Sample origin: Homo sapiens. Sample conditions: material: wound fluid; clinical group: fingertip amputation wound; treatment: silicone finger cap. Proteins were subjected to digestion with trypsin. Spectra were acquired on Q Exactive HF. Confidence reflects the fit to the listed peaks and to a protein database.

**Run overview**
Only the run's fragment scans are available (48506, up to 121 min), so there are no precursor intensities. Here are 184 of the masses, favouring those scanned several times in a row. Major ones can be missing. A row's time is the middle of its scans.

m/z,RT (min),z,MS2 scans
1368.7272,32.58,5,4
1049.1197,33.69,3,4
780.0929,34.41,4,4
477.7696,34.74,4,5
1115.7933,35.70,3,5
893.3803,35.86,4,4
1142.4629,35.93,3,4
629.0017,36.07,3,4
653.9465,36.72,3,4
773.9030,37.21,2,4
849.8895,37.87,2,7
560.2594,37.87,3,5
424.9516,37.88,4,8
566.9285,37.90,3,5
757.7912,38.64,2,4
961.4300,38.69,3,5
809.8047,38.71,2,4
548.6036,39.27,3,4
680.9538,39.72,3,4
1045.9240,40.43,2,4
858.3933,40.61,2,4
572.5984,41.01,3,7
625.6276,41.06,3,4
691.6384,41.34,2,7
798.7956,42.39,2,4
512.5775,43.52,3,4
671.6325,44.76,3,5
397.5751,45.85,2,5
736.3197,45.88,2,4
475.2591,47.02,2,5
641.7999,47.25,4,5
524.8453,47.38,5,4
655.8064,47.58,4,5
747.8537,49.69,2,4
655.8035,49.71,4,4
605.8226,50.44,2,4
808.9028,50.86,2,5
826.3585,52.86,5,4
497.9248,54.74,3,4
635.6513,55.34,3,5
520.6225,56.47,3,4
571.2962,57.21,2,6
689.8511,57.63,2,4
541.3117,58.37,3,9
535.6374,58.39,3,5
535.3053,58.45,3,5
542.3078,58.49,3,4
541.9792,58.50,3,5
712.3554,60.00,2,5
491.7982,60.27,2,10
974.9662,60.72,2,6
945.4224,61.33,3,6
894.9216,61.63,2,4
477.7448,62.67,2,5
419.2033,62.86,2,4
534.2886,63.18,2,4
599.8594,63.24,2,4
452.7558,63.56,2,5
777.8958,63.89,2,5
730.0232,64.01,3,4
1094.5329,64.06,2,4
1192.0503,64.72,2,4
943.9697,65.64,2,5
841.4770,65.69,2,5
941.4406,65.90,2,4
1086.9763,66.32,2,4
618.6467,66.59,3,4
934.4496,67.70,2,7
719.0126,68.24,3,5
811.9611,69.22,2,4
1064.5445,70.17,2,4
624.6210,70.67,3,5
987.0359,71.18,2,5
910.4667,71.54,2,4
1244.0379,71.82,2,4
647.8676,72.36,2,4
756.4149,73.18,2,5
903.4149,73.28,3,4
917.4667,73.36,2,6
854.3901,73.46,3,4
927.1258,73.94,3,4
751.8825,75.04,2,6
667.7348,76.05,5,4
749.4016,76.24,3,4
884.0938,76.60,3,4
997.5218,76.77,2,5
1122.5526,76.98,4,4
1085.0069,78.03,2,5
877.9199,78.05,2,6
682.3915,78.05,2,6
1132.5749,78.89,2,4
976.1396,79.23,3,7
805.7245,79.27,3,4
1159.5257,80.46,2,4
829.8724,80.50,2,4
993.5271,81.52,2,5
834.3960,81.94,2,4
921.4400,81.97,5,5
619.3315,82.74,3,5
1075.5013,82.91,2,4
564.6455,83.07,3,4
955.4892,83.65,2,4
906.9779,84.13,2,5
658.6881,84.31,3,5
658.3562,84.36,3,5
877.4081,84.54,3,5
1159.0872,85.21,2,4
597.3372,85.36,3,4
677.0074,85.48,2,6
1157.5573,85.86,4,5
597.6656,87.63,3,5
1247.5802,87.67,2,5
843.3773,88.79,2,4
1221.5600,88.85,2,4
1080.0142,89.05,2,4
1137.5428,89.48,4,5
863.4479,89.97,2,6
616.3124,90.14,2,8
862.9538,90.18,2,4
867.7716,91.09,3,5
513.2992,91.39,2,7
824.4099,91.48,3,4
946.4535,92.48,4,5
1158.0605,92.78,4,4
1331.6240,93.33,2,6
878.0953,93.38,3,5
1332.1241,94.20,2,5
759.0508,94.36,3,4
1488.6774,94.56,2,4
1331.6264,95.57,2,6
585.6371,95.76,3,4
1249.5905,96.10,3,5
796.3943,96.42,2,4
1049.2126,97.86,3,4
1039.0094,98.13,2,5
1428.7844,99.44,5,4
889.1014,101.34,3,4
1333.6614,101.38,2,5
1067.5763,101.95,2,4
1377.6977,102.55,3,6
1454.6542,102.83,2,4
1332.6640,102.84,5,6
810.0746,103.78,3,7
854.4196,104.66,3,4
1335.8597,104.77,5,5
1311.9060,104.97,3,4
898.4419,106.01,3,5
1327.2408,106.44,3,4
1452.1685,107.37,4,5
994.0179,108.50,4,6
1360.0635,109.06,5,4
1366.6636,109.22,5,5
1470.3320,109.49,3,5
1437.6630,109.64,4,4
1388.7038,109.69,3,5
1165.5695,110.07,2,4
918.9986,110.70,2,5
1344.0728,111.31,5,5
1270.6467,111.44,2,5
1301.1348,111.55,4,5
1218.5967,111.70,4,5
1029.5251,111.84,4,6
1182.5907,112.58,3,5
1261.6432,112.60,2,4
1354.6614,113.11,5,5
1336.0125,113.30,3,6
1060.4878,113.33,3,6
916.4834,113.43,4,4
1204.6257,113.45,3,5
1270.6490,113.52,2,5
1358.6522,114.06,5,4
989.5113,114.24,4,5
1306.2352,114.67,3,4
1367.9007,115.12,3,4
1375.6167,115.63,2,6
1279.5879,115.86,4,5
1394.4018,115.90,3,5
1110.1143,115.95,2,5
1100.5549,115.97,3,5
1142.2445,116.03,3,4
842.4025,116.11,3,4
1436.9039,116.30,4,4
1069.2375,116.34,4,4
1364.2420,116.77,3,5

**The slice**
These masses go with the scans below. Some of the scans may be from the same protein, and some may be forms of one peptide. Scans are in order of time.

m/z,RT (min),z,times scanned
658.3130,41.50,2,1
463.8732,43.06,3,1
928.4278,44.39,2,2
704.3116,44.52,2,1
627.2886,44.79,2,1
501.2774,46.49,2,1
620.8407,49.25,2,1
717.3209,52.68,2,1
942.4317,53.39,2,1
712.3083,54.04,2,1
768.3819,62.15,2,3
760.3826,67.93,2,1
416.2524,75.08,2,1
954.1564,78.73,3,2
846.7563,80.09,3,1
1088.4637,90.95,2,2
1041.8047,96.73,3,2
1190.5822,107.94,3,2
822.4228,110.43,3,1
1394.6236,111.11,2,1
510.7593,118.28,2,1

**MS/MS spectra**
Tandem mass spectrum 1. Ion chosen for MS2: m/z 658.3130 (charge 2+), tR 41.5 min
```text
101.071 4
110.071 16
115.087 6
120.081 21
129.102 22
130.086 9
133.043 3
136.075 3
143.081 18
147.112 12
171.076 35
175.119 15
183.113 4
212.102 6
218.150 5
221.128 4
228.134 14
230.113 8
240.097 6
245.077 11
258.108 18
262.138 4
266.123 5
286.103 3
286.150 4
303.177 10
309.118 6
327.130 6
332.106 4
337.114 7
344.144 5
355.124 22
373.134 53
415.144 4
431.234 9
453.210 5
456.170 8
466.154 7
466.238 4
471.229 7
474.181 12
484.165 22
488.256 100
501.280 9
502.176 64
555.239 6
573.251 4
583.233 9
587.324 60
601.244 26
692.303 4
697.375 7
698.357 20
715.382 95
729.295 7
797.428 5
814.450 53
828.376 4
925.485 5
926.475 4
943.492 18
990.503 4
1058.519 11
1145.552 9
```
Interpretation: [Delta:H(2)C(2)]-SGSDEVQVGQQR, high
Protein: Complement C3 (C3, P01024)
Matched peaks:
101.07 → Imm-Q
143.08 → a2
171.08 → b2
175.12 → y1
228.13 → int. VQ
230.11 → a3
240.10 → b3-H2O
245.08 → int. DE
258.11 → b3
286.15 → y2-NH3
303.18 → y2
332.11 → int. SDE
344.14 → int. DEV
355.12 → b4-H2O
373.13 → b4
431.23 → y3
471.23 → y4-NH3
474.18 → a5
484.17 → b5-H2O
488.26 → y4
502.18 → b5
573.25 → a6
583.23 → b6-H2O
587.32 → y5
601.24 → b6
698.36 → y6-NH3
715.38 → y6
797.43 → y7-NH3
814.45 → y7
828.38 → b8
925.49 → y8-H2O
943.49 → y8
1058.52 → y9
1145.55 → y10

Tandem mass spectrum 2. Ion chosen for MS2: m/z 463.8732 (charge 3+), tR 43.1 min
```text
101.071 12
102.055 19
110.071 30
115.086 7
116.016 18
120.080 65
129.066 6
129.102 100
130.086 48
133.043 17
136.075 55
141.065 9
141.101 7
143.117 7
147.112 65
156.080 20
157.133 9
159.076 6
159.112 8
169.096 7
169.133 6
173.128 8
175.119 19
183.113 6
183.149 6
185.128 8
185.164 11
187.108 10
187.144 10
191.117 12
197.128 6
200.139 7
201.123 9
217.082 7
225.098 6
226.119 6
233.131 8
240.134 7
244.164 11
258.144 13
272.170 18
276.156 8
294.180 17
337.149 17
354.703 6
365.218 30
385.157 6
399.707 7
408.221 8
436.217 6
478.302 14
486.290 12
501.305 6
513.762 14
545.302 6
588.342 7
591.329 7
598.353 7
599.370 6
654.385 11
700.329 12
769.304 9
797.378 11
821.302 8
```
Interpretation: VSHSED[Dehydrated]DC[Carbamidomethyl]LAFK, very low / VSHSEDD[Dehydrated]C[Carbamidomethyl]LAFK, very low
These differ only in where the modification sits.
Protein: Complement C3 (C3, P01024), if the peptide is right
Matched peaks (first sequence):
102.06 → Imm-E
110.07 → Imm-H
120.08 → Imm-F
129.10 → y1-H2O
130.09 → y1-NH3
133.04 → Imm-C(cam)
147.11 → y1
159.11 → a2
169.10 → b2-H2O
183.11 → y3++
187.11 → b2
294.18 → y2
365.22 → y3
478.30 → y4

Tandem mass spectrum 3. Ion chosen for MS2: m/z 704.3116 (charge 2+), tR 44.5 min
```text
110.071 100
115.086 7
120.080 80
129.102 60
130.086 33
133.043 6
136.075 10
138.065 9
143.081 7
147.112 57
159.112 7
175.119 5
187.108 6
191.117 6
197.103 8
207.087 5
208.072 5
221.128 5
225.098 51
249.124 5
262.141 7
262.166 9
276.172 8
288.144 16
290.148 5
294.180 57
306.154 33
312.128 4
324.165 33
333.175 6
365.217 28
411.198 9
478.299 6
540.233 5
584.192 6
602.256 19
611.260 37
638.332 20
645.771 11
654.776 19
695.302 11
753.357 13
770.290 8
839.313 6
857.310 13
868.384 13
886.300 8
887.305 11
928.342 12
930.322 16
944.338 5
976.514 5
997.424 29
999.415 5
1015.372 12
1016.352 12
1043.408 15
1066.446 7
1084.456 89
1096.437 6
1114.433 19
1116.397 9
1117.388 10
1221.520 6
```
Interpretation: VSHSEDDC[Carbamidomethyl]LAFK, very high
Protein: Complement C3 (C3, P01024)
Matched peaks:
110.07 → Imm-H
120.08 → Imm-F
129.10 → y1-H2O
130.09 → y1-NH3
133.04 → Imm-C(cam)
147.11 → y1
159.11 → a2
187.11 → b2
197.10 → int. SH-CO
207.09 → int. SH-H2O
225.10 → int. SH
294.18 → y2
306.15 → b3-H2O
312.13 → int. SHS
324.17 → b3
365.22 → y3
411.20 → b4
478.30 → y4
540.23 → b5
602.26 → y10-H2O++
611.26 → y10++
638.33 → y5
645.77 → y11-H2O++
654.78 → y11++
695.30 → precursor-H2O++
753.36 → y6
770.29 → b7
868.38 → y7
930.32 → b8
997.42 → y8
1043.41 → b9
1066.45 → y9-H2O
1084.46 → y9
1096.44 → b10-H2O
1114.43 → b10
1221.52 → y10

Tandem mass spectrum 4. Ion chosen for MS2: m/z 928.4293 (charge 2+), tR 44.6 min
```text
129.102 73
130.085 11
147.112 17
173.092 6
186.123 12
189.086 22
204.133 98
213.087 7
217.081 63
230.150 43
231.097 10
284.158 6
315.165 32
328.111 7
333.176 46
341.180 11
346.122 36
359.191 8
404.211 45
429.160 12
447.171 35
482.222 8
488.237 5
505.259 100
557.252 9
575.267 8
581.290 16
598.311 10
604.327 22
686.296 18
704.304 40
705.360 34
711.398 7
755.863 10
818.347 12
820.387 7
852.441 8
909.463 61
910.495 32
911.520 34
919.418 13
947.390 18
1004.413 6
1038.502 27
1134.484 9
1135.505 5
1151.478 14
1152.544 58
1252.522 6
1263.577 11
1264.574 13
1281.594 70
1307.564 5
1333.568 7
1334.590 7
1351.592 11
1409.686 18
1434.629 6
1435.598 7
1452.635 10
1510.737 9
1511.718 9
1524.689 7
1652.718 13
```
Interpretation: SEETKENEGFTVTAEGK, very high
Protein: Complement C3 (C3, P01024)
Matched peaks:
129.10 → y1-H2O
130.09 → y1-NH3
147.11 → y1
173.09 → int. TA
186.12 → y2-H2O
189.09 → a2
204.13 → y2
213.09 → int. ET-H2O
217.08 → b2
230.15 → int. TK
231.10 → int. ET
315.17 → y3-H2O
328.11 → b3-H2O
333.18 → y3
341.18 → int. ETK-H2O
346.12 → b3
359.19 → int. ETK
404.21 → y4
429.16 → b4-H2O
447.17 → b4
488.24 → y5-NH3
505.26 → y5
557.25 → b5-H2O
575.27 → b5
604.33 → y6
686.30 → b6-H2O
704.30 → b6
755.86 → y14++
818.35 → b7
820.39 → y15++
852.44 → y8
909.46 → y9
919.42 → precursor-H2O++
947.39 → b8
1004.41 → b9
1038.50 → y10
1151.48 → b10
1152.54 → y11
1252.52 → b11
1263.58 → y12-H2O
1264.57 → y12-NH3
1281.59 → y12
1333.57 → b12-H2O
1351.59 → b12
1409.69 → y13
1434.63 → b13-H2O
1435.60 → b13-NH3
1452.64 → b13
1510.74 → y14
1652.72 → b15

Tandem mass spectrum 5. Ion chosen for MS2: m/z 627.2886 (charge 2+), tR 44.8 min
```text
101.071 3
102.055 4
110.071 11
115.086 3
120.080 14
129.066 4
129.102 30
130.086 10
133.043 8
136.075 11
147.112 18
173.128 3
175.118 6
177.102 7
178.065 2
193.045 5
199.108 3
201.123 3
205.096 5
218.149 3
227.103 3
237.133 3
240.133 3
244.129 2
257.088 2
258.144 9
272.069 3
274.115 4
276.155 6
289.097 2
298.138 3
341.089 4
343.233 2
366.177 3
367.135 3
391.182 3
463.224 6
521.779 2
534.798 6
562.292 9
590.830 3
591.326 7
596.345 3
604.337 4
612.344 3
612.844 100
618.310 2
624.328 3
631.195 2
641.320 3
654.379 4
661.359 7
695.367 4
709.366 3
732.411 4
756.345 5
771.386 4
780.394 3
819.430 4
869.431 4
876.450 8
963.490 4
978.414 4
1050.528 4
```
Interpretation: [Formyl]-NNQIDHIDEK, high
Protein: Lumican (LUM, P51884)
Matched peaks:
101.07 → Imm-Q
102.06 → Imm-E
110.07 → Imm-H
129.10 → y1-H2O
130.09 → y1-NH3
147.11 → y1
257.09 → b2
258.14 → y2-H2O
276.16 → y2
367.14 → b3-H2O
391.18 → y3
641.32 → y5
756.35 → y6
869.43 → y7
978.41 → b8

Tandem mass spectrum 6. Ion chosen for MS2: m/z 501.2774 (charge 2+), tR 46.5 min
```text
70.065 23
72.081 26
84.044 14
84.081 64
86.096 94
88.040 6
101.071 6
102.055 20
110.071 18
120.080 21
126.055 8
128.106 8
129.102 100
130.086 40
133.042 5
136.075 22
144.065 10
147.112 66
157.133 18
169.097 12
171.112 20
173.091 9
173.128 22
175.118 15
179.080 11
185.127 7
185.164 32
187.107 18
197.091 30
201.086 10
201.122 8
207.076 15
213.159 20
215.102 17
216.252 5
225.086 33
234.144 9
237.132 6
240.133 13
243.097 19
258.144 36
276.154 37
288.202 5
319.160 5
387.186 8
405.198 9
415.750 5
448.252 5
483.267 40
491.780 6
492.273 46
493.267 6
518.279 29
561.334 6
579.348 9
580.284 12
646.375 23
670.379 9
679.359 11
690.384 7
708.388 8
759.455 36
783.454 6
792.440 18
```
Interpretation: [Acetyl]-EALKLEEK, high
Protein: Complement C3 (C3, P01024)
Matched peaks:
84.04 → Imm-E-H2O
84.08 → Imm-K-NH3
86.10 → Imm-L/I
102.06 → Imm-E
129.10 → y1-H2O
130.09 → y1-NH3
144.07 → a1
147.11 → y1
157.13 → int. AL-CO
185.13 → int. AL
215.10 → a2
225.09 → b2-H2O
243.10 → b2
258.14 → y2-H2O
276.15 → y2
387.19 → y3-H2O
405.20 → y3
415.75 → y7++
492.27 → precursor-H2O++
518.28 → y4
579.35 → b5-H2O
646.38 → y5
708.39 → b6-H2O
759.46 → y6

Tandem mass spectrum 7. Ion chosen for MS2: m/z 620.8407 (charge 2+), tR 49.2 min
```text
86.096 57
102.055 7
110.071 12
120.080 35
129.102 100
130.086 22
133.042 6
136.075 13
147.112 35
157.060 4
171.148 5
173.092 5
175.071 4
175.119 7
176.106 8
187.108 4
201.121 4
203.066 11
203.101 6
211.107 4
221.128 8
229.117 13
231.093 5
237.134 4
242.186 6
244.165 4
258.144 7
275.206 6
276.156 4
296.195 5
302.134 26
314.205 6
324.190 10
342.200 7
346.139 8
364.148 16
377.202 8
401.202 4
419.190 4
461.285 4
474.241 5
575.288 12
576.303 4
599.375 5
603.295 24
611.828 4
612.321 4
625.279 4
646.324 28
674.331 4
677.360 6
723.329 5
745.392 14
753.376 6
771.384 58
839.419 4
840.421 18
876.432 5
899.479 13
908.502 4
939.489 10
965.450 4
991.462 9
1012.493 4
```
Interpretation: [Formyl]-VTIKPAPETEK, moderate / VT[Formyl]IKPAPETEK, very low
These differ only in where the modification sits.
Protein: Complement C3 (C3, P01024)
Matched peaks (first sequence):
86.10 → Imm-L/I
102.06 → Imm-E
129.10 → y1-H2O
130.09 → y1-NH3
147.11 → y1
201.12 → a2
211.11 → b2-H2O
229.12 → b2
258.14 → y2-H2O
276.16 → y2
314.21 → a3
324.19 → b3-H2O
342.20 → b3
377.20 → y3
603.30 → y5
612.32 → precursor-NH3++
625.28 → int. PAPETE
674.33 → y6
753.38 → y7-H2O
771.38 → y7
899.48 → y8

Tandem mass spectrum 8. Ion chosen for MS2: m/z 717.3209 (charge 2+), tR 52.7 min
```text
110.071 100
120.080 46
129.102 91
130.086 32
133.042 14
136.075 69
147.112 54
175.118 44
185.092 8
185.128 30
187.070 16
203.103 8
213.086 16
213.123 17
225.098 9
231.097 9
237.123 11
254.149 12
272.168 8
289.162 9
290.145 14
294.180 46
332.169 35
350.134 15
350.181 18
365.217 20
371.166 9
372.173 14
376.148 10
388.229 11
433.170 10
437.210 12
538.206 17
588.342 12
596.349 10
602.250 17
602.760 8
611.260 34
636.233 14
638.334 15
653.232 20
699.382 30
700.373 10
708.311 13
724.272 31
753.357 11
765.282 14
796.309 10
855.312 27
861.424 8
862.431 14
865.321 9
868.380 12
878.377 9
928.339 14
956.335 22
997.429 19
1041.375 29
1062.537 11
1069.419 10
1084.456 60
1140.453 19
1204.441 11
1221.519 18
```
Compared with scan 3, this peptide measures about 26.02 Da heavier. Recurring here: that scan's y3, y5, y6, y7, y8, y9, y10 and y10++. Moved by the same mass: that scan's b2 to 213.12, b3 to 350.18, b4 to 437.21, b7 to 796.31, b8 to 956.34.
Interpretation: [Delta:H(2)C(2)]-VSHSEDDC[Carbamidomethyl]LAFK, high
Protein: Complement C3 (C3, P01024)
Matched peaks:
110.07 → Imm-H
120.08 → Imm-F
129.10 → y1-H2O
130.09 → y1-NH3
133.04 → Imm-C(cam)
147.11 → y1
185.13 → a2
213.12 → b2
225.10 → int. SH
294.18 → y2
332.17 → b3-H2O
350.18 → b3
365.22 → y3
437.21 → b4
602.25 → y10-H2O++
611.26 → y10++
638.33 → y5
708.31 → precursor-H2O++
753.36 → y6
796.31 → b7
868.38 → y7
928.34 → a8
956.34 → b8
997.43 → y8
1069.42 → b9
1084.46 → y9
1140.45 → b10
1221.52 → y10

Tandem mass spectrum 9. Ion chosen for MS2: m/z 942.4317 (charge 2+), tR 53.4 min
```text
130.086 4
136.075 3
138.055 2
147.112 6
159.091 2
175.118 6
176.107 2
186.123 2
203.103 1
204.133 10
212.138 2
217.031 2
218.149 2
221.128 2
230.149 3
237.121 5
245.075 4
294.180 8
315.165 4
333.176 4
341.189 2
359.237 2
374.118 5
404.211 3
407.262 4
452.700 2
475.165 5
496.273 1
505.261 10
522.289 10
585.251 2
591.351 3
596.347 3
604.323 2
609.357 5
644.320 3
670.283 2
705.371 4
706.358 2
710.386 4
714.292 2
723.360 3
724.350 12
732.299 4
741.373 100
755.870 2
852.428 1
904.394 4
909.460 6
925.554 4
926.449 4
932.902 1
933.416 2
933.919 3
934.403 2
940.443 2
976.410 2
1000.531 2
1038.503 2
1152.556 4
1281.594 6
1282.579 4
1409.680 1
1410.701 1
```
Against scan 4, the neutral mass is about 28.00 Da heavier. The peaks in common include that scan's y6, y8, y9, y10, y11, y12, y13 and y14++. Moved by the same mass: scan 4's b3 to 374.12, b4 to 475.17, b6 to 732.30.
Interpretation: [Formyl]-SEETKENEGFTVTAEGK, high
Protein: Complement C3 (C3, P01024)
Matched peaks:
130.09 → y1-NH3
147.11 → y1
186.12 → y2-H2O
204.13 → y2
245.08 → b2
315.17 → y3-H2O
333.18 → y3
374.12 → b3
404.21 → y4
475.17 → b4
505.26 → y5
585.25 → b5-H2O
604.32 → y6
705.37 → y7
714.29 → b6-H2O
732.30 → b6
755.87 → y14++
852.43 → y8
909.46 → y9
933.42 → precursor-H2O++
933.92 → precursor-NH3++
1038.50 → y10
1152.56 → y11
1281.59 → y12
1409.68 → y13

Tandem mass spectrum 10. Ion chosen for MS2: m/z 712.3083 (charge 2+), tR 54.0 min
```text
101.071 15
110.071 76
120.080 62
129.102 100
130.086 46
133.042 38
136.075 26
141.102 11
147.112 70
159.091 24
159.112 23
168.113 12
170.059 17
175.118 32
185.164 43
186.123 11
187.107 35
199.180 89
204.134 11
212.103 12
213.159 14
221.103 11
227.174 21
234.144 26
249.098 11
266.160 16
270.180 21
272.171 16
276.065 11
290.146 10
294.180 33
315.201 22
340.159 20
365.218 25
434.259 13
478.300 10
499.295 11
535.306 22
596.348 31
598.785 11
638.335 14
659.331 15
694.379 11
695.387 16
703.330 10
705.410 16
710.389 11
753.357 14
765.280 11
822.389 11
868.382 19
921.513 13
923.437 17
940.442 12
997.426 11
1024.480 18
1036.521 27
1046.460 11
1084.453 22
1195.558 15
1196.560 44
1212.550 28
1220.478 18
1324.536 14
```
Compared with scan 3, the neutral mass is about 15.99 Da heavier. Shared peaks include that scan's y2, y3, y4, y5, y6, y7, y8 and y9. Moved by the same mass: scan 3's b3 to 340.16.
Interpretation: VSH[Oxidation]SEDDC[Carbamidomethyl]LAFK, high
Protein: Complement C3 (C3, P01024)
Matched peaks:
110.07 → Imm-H
120.08 → Imm-F
129.10 → y1-H2O
130.09 → y1-NH3
133.04 → Imm-C(cam)
147.11 → y1
159.11 → a2
187.11 → b2
294.18 → y2
340.16 → b3
365.22 → y3
478.30 → y4
638.34 → y5
753.36 → y6
868.38 → y7
997.43 → y8
1084.45 → y9
1220.48 → y10-NH3
1324.54 → y11

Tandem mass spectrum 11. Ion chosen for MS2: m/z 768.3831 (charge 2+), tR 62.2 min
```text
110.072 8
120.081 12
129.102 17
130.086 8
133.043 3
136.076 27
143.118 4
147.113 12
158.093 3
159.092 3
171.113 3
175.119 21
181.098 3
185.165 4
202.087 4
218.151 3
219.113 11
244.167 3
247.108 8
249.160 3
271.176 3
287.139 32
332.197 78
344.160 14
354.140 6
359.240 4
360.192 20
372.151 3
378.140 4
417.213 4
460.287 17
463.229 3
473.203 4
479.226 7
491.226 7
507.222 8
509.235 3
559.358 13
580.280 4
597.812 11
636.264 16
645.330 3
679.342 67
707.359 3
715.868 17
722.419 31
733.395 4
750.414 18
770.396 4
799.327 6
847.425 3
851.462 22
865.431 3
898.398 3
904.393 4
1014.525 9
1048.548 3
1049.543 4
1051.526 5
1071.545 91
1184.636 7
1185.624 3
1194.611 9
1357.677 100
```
Interpretation: [Formyl]-GQGTLSVVTM[Oxidation]YHAK, very low
Protein: Complement C3 (C3, P01024), if the peptide is right
Matched peaks:
110.07 → Imm-H
129.10 → y1-H2O
130.09 → y1-NH3
136.08 → Imm-Y
147.11 → y1
218.15 → y2
354.14 → b4-H2O
372.15 → b4
770.40 → b8
847.43 → y7-H2O
865.43 → y7
1051.53 → y9

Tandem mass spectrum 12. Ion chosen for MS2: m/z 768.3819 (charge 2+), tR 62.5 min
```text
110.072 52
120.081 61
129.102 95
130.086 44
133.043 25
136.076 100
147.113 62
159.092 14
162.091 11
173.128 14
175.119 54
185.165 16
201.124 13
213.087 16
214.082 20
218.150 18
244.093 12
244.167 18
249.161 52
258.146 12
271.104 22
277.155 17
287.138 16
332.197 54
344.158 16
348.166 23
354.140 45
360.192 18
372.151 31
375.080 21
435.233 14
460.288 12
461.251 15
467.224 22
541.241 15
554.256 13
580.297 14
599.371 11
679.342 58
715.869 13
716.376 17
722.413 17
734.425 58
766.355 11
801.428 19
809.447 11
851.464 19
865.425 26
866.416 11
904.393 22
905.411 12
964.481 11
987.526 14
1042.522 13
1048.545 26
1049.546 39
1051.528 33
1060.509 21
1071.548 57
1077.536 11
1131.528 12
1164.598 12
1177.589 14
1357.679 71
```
Interpretation: [Formyl]-GQGTLSVVTM[Oxidation]YHAK, high
Protein: Complement C3 (C3, P01024)
Matched peaks:
110.07 → Imm-H
129.10 → y1-H2O
130.09 → y1-NH3
136.08 → Imm-Y
147.11 → y1
201.12 → y2-NH3
214.08 → b2
218.15 → y2
271.10 → b3
344.16 → a4
354.14 → b4-H2O
372.15 → b4
467.22 → b5-H2O
554.26 → b6-H2O
766.36 → y6
801.43 → y7-CH4SO
865.43 → y7
987.53 → y9-CH4SO
1051.53 → y9
1164.60 → y10

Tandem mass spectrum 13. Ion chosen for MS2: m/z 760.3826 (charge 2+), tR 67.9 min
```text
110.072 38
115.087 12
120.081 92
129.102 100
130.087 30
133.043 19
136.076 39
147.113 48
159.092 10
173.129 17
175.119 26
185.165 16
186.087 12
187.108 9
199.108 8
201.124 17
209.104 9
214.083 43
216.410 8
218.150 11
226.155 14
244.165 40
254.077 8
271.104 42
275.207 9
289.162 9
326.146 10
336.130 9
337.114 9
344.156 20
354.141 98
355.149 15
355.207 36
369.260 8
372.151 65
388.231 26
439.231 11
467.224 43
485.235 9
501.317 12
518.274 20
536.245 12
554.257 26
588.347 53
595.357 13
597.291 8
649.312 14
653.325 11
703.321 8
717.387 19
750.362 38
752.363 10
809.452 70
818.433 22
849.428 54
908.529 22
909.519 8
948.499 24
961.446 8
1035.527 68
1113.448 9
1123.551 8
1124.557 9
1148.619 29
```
Relative to scan 12, the neutral mass is about 16.00 Da lighter. The peaks in common include that scan's b2, b3, b4, y1 and y2. Shifted by that mass: scan 12's y6 to 750.36, y7 to 849.43, y9 to 1035.53, y10 to 1148.62.
Interpretation: [Formyl]-GQGTLSVVTMYHAK, high
Protein: Complement C3 (C3, P01024)
Matched peaks:
110.07 → Imm-H
129.10 → y1-H2O
130.09 → y1-NH3
136.08 → Imm-Y
147.11 → y1
186.09 → a2
187.11 → int. SV
201.12 → y2-NH3
209.10 → int. HA
214.08 → b2
218.15 → y2
254.08 → b3-NH3
271.10 → b3
344.16 → a4
354.14 → b4-H2O
355.21 → y3
372.15 → b4
467.22 → b5-H2O
485.24 → b5
518.27 → y4
554.26 → b6-H2O
649.31 → y5
653.33 → b7-H2O
750.36 → y6
849.43 → y7
948.50 → y8
1035.53 → y9
1148.62 → y10

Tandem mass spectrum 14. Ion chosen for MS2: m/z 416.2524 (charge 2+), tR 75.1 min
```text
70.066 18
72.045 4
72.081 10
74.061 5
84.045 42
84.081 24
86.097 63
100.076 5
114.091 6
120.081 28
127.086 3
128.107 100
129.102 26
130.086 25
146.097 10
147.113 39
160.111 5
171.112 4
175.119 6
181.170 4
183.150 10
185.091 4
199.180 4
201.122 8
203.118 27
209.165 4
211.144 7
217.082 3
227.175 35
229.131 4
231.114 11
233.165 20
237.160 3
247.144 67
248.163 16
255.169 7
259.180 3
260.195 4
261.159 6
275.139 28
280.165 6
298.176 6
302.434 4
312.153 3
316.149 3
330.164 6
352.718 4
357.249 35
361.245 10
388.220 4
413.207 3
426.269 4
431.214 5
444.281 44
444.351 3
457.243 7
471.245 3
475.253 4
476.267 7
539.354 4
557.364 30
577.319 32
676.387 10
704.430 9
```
Interpretation: [Delta:H(2)C(2)]-TFISPIK, high
Protein: Complement C3 (C3, P01024)
Matched peaks:
70.07 → Imm-P
74.06 → Imm-T
84.08 → Imm-K-NH3
86.10 → Imm-L/I
100.08 → a1
120.08 → Imm-F
129.10 → y1-H2O
130.09 → y1-NH3
147.11 → y1
183.15 → int. PI-CO
185.09 → int. SP
201.12 → int. IS
211.14 → int. PI
233.17 → int. FI-CO
247.14 → a2
260.20 → y2
261.16 → int. FI
275.14 → b2
280.17 → int. ISP-H2O
298.18 → int. ISP
352.72 → y6++
357.25 → y3
388.22 → b3
426.27 → y4-H2O
444.28 → y4
457.24 → b4-H2O
475.25 → b4
539.35 → y5-H2O
557.36 → y5
704.43 → y6

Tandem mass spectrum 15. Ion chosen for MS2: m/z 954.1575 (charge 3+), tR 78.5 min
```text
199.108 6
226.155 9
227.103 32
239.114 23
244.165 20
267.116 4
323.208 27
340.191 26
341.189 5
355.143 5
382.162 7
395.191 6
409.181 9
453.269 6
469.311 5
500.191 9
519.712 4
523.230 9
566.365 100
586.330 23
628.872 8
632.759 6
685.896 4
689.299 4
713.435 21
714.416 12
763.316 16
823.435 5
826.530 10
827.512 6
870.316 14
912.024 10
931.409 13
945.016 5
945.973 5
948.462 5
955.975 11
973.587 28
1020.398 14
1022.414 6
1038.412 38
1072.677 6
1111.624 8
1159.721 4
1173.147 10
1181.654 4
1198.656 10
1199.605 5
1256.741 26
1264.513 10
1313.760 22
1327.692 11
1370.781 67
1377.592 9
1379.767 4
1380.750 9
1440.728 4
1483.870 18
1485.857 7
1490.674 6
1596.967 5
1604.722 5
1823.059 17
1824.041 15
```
Interpretation: unknown

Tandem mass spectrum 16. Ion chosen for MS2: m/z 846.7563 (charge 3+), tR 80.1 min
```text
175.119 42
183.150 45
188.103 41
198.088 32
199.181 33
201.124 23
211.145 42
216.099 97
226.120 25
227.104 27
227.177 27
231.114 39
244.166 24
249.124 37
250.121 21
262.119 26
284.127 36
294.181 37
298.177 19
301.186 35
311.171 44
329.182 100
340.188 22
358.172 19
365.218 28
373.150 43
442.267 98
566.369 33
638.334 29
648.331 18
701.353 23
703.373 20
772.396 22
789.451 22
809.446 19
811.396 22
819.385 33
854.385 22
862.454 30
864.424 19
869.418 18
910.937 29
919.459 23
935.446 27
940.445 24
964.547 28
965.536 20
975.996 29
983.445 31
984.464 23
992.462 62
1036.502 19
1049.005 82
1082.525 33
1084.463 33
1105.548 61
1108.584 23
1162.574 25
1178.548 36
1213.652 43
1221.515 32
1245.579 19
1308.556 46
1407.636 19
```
Relative to scan 3, this peptide measures about 1130.64 Da heavier. Shared peaks include that scan's y2, y3, y5, y9 and y10.
Interpretation: NTLIIYLDK[Carbamidomethyl]VSHSEDDC[Carbamidomethyl]LAFK, moderate / NTLIIYLD[Carbamidomethyl]KVSHSEDDC[Carbamidomethyl]LAFK, very low
These differ only in where the modification sits.
Protein: Complement C3 (C3, P01024), if the peptide is right
Matched peaks (first sequence):
188.10 → a2
198.09 → b2-H2O
199.18 → int. LI-CO
216.10 → b2
227.18 → int. LI
294.18 → y2
301.19 → a3
311.17 → b3-H2O
329.18 → b3
365.22 → y3
442.27 → b4
638.33 → y5
854.39 → y14++
910.94 → y15++
983.45 → y16-H2O++
992.46 → y16++
1049.01 → y17++
1084.46 → y9
1105.55 → y18++
1221.52 → y10
1308.56 → y11
1407.64 → y12

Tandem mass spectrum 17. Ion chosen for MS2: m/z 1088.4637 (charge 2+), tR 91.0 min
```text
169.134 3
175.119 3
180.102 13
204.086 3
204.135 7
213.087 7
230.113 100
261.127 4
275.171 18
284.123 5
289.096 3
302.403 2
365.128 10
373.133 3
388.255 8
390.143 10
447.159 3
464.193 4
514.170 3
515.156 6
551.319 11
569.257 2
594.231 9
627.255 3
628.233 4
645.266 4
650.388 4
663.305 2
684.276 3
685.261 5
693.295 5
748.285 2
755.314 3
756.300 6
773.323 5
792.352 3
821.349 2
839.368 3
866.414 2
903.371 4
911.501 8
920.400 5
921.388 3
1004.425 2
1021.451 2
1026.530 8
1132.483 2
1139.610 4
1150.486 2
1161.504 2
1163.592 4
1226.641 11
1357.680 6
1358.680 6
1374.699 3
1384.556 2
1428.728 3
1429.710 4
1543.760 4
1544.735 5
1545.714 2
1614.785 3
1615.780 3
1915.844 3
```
Interpretation: QC[Carbamidomethyl]QDLGAFTESM[Oxidation]VVFGC[Carbamidomethyl]PN, very high
Protein: Complement C3 (C3, P01024)
Matched peaks:
213.09 → y2-NH3
230.11 → y2
289.10 → b2
365.13 → int. FGC[Carbamidomethyl]
390.14 → y3
447.16 → y4
464.19 → int. VFGC[Carbamidomethyl]
514.17 → b4-H2O
515.16 → b4-NH3
594.23 → y5
627.26 → b5-H2O
628.23 → b5-NH3
645.27 → b5
684.28 → b6-H2O
685.26 → b6-NH3
693.30 → y6
755.31 → b7-H2O
756.30 → b7-NH3
773.32 → b7
903.37 → b8-NH3
920.40 → b8
1004.43 → b9-NH3
1021.45 → b9
1132.48 → b10-H2O
1150.49 → b10
1384.56 → b12

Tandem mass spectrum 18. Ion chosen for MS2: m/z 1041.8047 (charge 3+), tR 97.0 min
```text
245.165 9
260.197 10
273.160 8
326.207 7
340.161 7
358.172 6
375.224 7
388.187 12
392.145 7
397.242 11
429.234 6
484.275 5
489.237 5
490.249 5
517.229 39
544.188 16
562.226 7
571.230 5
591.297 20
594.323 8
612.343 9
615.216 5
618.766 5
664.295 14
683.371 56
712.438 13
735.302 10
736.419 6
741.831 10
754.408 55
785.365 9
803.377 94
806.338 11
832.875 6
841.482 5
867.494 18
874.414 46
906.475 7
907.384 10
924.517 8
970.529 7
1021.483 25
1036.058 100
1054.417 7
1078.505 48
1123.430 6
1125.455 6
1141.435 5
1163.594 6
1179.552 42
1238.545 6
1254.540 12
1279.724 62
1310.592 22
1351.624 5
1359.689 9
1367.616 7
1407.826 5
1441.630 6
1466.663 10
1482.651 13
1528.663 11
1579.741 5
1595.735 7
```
Interpretation: YRGDQDATM[Oxidation]SILDISMMTGFAPDTDDLK, very high
Protein: Complement C3 (C3, P01024)
Matched peaks:
260.20 → y2
375.22 → y3
429.23 → int. SILD
490.25 → y4
544.19 → int. PDTDD
562.23 → b10-H2O++
571.23 → b10++
591.30 → y5
618.77 → b11-H2O++
735.30 → b6
741.83 → b13++
785.37 → y7-H2O
803.38 → y7
806.34 → b7
832.88 → b15-H2O++
874.41 → y8
907.38 → b8
1021.48 → y9
1054.42 → b9
1078.51 → y10
1179.55 → y11
1254.54 → b11
1310.59 → y12
1367.62 → b12
1441.63 → y13
1482.65 → b13
1528.66 → y14
1595.74 → b14

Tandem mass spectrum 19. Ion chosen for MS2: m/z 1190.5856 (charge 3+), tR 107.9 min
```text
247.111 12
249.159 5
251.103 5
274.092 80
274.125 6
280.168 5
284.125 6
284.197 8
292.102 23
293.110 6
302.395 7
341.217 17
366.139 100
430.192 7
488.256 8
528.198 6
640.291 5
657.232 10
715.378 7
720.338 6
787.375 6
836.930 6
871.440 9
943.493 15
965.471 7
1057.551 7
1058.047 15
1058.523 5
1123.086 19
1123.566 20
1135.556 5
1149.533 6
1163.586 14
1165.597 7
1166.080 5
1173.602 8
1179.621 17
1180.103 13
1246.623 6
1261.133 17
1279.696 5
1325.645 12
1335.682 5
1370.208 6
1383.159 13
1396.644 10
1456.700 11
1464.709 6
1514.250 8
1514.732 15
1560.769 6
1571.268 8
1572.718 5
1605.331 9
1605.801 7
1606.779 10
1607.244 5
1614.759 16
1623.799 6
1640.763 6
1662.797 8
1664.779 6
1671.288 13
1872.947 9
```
Interpretation: VQLSNDFDEYIMAIEQTIK[Trimethyl]SGSDEVQVGQQR, very low
Protein: Complement C3 (C3, P01024), if the peptide is right
Matched peaks:
341.22 → b3
488.26 → y4
640.29 → b6-NH3
715.38 → y6
787.38 → b7-NH3
943.49 → y8
1058.05 → y19++
1058.52 → y9
1123.57 → y20++
1180.10 → y21++
1514.73 → y26++
1606.78 → y28-NH3++
1662.80 → y29-H2O++

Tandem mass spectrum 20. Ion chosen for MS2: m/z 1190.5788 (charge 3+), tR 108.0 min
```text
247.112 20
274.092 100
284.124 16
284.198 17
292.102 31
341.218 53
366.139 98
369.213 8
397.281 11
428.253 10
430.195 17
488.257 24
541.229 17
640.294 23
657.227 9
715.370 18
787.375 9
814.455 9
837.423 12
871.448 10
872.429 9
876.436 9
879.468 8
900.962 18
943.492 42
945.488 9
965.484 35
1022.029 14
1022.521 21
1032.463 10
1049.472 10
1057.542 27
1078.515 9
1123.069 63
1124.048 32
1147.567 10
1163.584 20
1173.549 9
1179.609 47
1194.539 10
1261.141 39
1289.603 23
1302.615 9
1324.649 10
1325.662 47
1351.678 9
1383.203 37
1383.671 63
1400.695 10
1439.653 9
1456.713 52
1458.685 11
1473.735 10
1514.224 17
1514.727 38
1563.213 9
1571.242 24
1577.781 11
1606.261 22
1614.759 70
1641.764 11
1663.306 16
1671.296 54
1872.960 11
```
Interpretation: none found

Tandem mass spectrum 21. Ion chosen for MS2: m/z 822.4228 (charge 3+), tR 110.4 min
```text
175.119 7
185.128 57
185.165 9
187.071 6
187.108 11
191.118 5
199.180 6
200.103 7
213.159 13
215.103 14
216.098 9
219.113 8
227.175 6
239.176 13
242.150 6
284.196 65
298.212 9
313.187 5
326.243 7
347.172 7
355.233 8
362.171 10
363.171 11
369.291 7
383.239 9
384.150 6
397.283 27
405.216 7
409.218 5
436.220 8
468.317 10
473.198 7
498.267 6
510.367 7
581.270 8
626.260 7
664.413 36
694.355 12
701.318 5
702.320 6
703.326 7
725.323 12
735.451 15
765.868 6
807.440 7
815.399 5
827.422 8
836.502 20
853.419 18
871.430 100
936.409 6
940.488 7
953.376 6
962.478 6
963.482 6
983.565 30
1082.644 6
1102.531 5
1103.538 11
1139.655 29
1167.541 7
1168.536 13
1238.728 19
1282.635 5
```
Interpretation: LIVYVMGGVAM[Oxidation]SEMRAAYEVTR selected as M+3, very low / LIVYVMGGVAMSEM[Oxidation]RAAYEVTR selected as M+3, very low
These differ only in where the modification sits.
Protein: Syntaxin-binding protein 2 (STXBP2, Q15833), if the peptide is right
Matched peaks (first sequence):
175.12 → y1
199.18 → a2
227.18 → b2
326.24 → b3
405.22 → y7++
765.87 → y13++
815.40 → y14++
827.42 → b15++

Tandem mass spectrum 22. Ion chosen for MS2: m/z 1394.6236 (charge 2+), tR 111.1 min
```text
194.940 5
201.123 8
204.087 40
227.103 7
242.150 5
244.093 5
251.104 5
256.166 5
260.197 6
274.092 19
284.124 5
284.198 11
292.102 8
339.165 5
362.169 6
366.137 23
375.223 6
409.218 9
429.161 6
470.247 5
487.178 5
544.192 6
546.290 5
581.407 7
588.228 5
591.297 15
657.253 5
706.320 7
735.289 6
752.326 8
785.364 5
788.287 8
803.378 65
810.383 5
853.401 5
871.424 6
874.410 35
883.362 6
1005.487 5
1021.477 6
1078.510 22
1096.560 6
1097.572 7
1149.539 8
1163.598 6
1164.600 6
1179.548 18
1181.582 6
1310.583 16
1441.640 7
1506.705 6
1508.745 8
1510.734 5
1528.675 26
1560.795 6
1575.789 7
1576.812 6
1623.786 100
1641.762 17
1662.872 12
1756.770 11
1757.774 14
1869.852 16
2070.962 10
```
Relative to scan 18, this peptide measures about 335.16 Da lighter. Shared peaks include that scan's y7, y8, y9, y10, y11, y12, y13 and y14.
Interpretation: GDQDATMSILDISMMTGFAPDTDDLK, very high
Protein: Complement C3 (C3, P01024)
Matched peaks:
260.20 → y2
284.12 → int. APD
375.22 → y3
429.16 → int. PDTD
487.18 → b5
588.23 → b6
591.30 → y5
706.32 → y6
785.36 → y7-H2O
788.29 → b8-H2O
803.38 → y7
874.41 → y8
1021.48 → y9
1078.51 → y10
1179.55 → y11
1310.58 → y12
1441.64 → y13
1528.68 → y14
1641.76 → y15
1756.77 → y16
1757.77 → y16 isotope
1869.85 → y17

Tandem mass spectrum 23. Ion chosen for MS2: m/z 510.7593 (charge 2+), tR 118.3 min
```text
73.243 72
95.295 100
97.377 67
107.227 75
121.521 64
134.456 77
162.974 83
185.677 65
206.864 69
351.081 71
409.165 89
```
Interpretation: YSSALNTHK, low
Protein: Zinc finger protein 93 (ZNF93, P35789), if the peptide is right
Matched peaks:
409.17 → b4

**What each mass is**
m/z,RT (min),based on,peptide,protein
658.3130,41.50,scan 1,[Delta:H(2)C(2)]-SGSDEVQVGQQR,C3
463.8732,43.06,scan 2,VSHSED[Dehydrated]DC[Carbamidomethyl]LAFK (only a guess),"C3, if the peptide is right"
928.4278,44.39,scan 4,SEETKENEGFTVTAEGK,C3
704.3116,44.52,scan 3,VSHSEDDC[Carbamidomethyl]LAFK,C3
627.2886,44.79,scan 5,[Formyl]-NNQIDHIDEK,LUM
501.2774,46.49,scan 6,[Acetyl]-EALKLEEK,C3
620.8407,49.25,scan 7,[Formyl]-VTIKPAPETEK (site uncertain),C3
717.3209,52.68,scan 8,[Delta:H(2)C(2)]-VSHSEDDC[Carbamidomethyl]LAFK,C3
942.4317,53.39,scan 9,[Formyl]-SEETKENEGFTVTAEGK,C3
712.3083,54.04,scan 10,VSH[Oxidation]SEDDC[Carbamidomethyl]LAFK,C3
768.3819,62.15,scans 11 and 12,[Formyl]-GQGTLSVVTM[Oxidation]YHAK,C3
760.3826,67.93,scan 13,[Formyl]-GQGTLSVVTMYHAK,C3
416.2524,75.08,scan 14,[Delta:H(2)C(2)]-TFISPIK,C3
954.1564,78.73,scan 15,unknown,-
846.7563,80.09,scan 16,NTLIIYLDK[Carbamidomethyl]VSHSEDDC[Carbamidomethyl]LAFK (uncertain),"C3, if the peptide is right"
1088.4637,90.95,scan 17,QC[Carbamidomethyl]QDLGAFTESM[Oxidation]VVFGC[Carbamidomethyl]PN,C3
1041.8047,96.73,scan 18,YRGDQDATM[Oxidation]SILDISMMTGFAPDTDDLK,C3
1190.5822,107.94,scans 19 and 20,VQLSNDFDEYIMAIEQTIK[Trimethyl]SGSDEVQVGQQR (only a guess),"C3, if the peptide is right"
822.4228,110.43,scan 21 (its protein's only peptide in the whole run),LIVYVMGGVAM[Oxidation]SEMRAAYEVTR selected as M+3 (only a guess),"STXBP2, if the peptide is right (rests on one peptide)"
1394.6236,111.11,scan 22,GDQDATMSILDISMMTGFAPDTDDLK,C3
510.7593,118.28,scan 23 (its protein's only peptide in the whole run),YSSALNTHK (uncertain),"ZNF93, if the peptide is right (rests on one peptide)"

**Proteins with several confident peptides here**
- Scans 1, 3, 4, 6, 7, 8, 9, 10, 12, 13, 14, 17, 18 and 22: 10 peptides of Complement C3 (C3, P01024). These scans cover residues 1321-1351, 1365-1375, 1392-1419, 1451-1462, 1571-1589, 1592-1599 and 1645-1663 of its 1663 residues. Scans 2, 11, 16 and 19 may belong here too.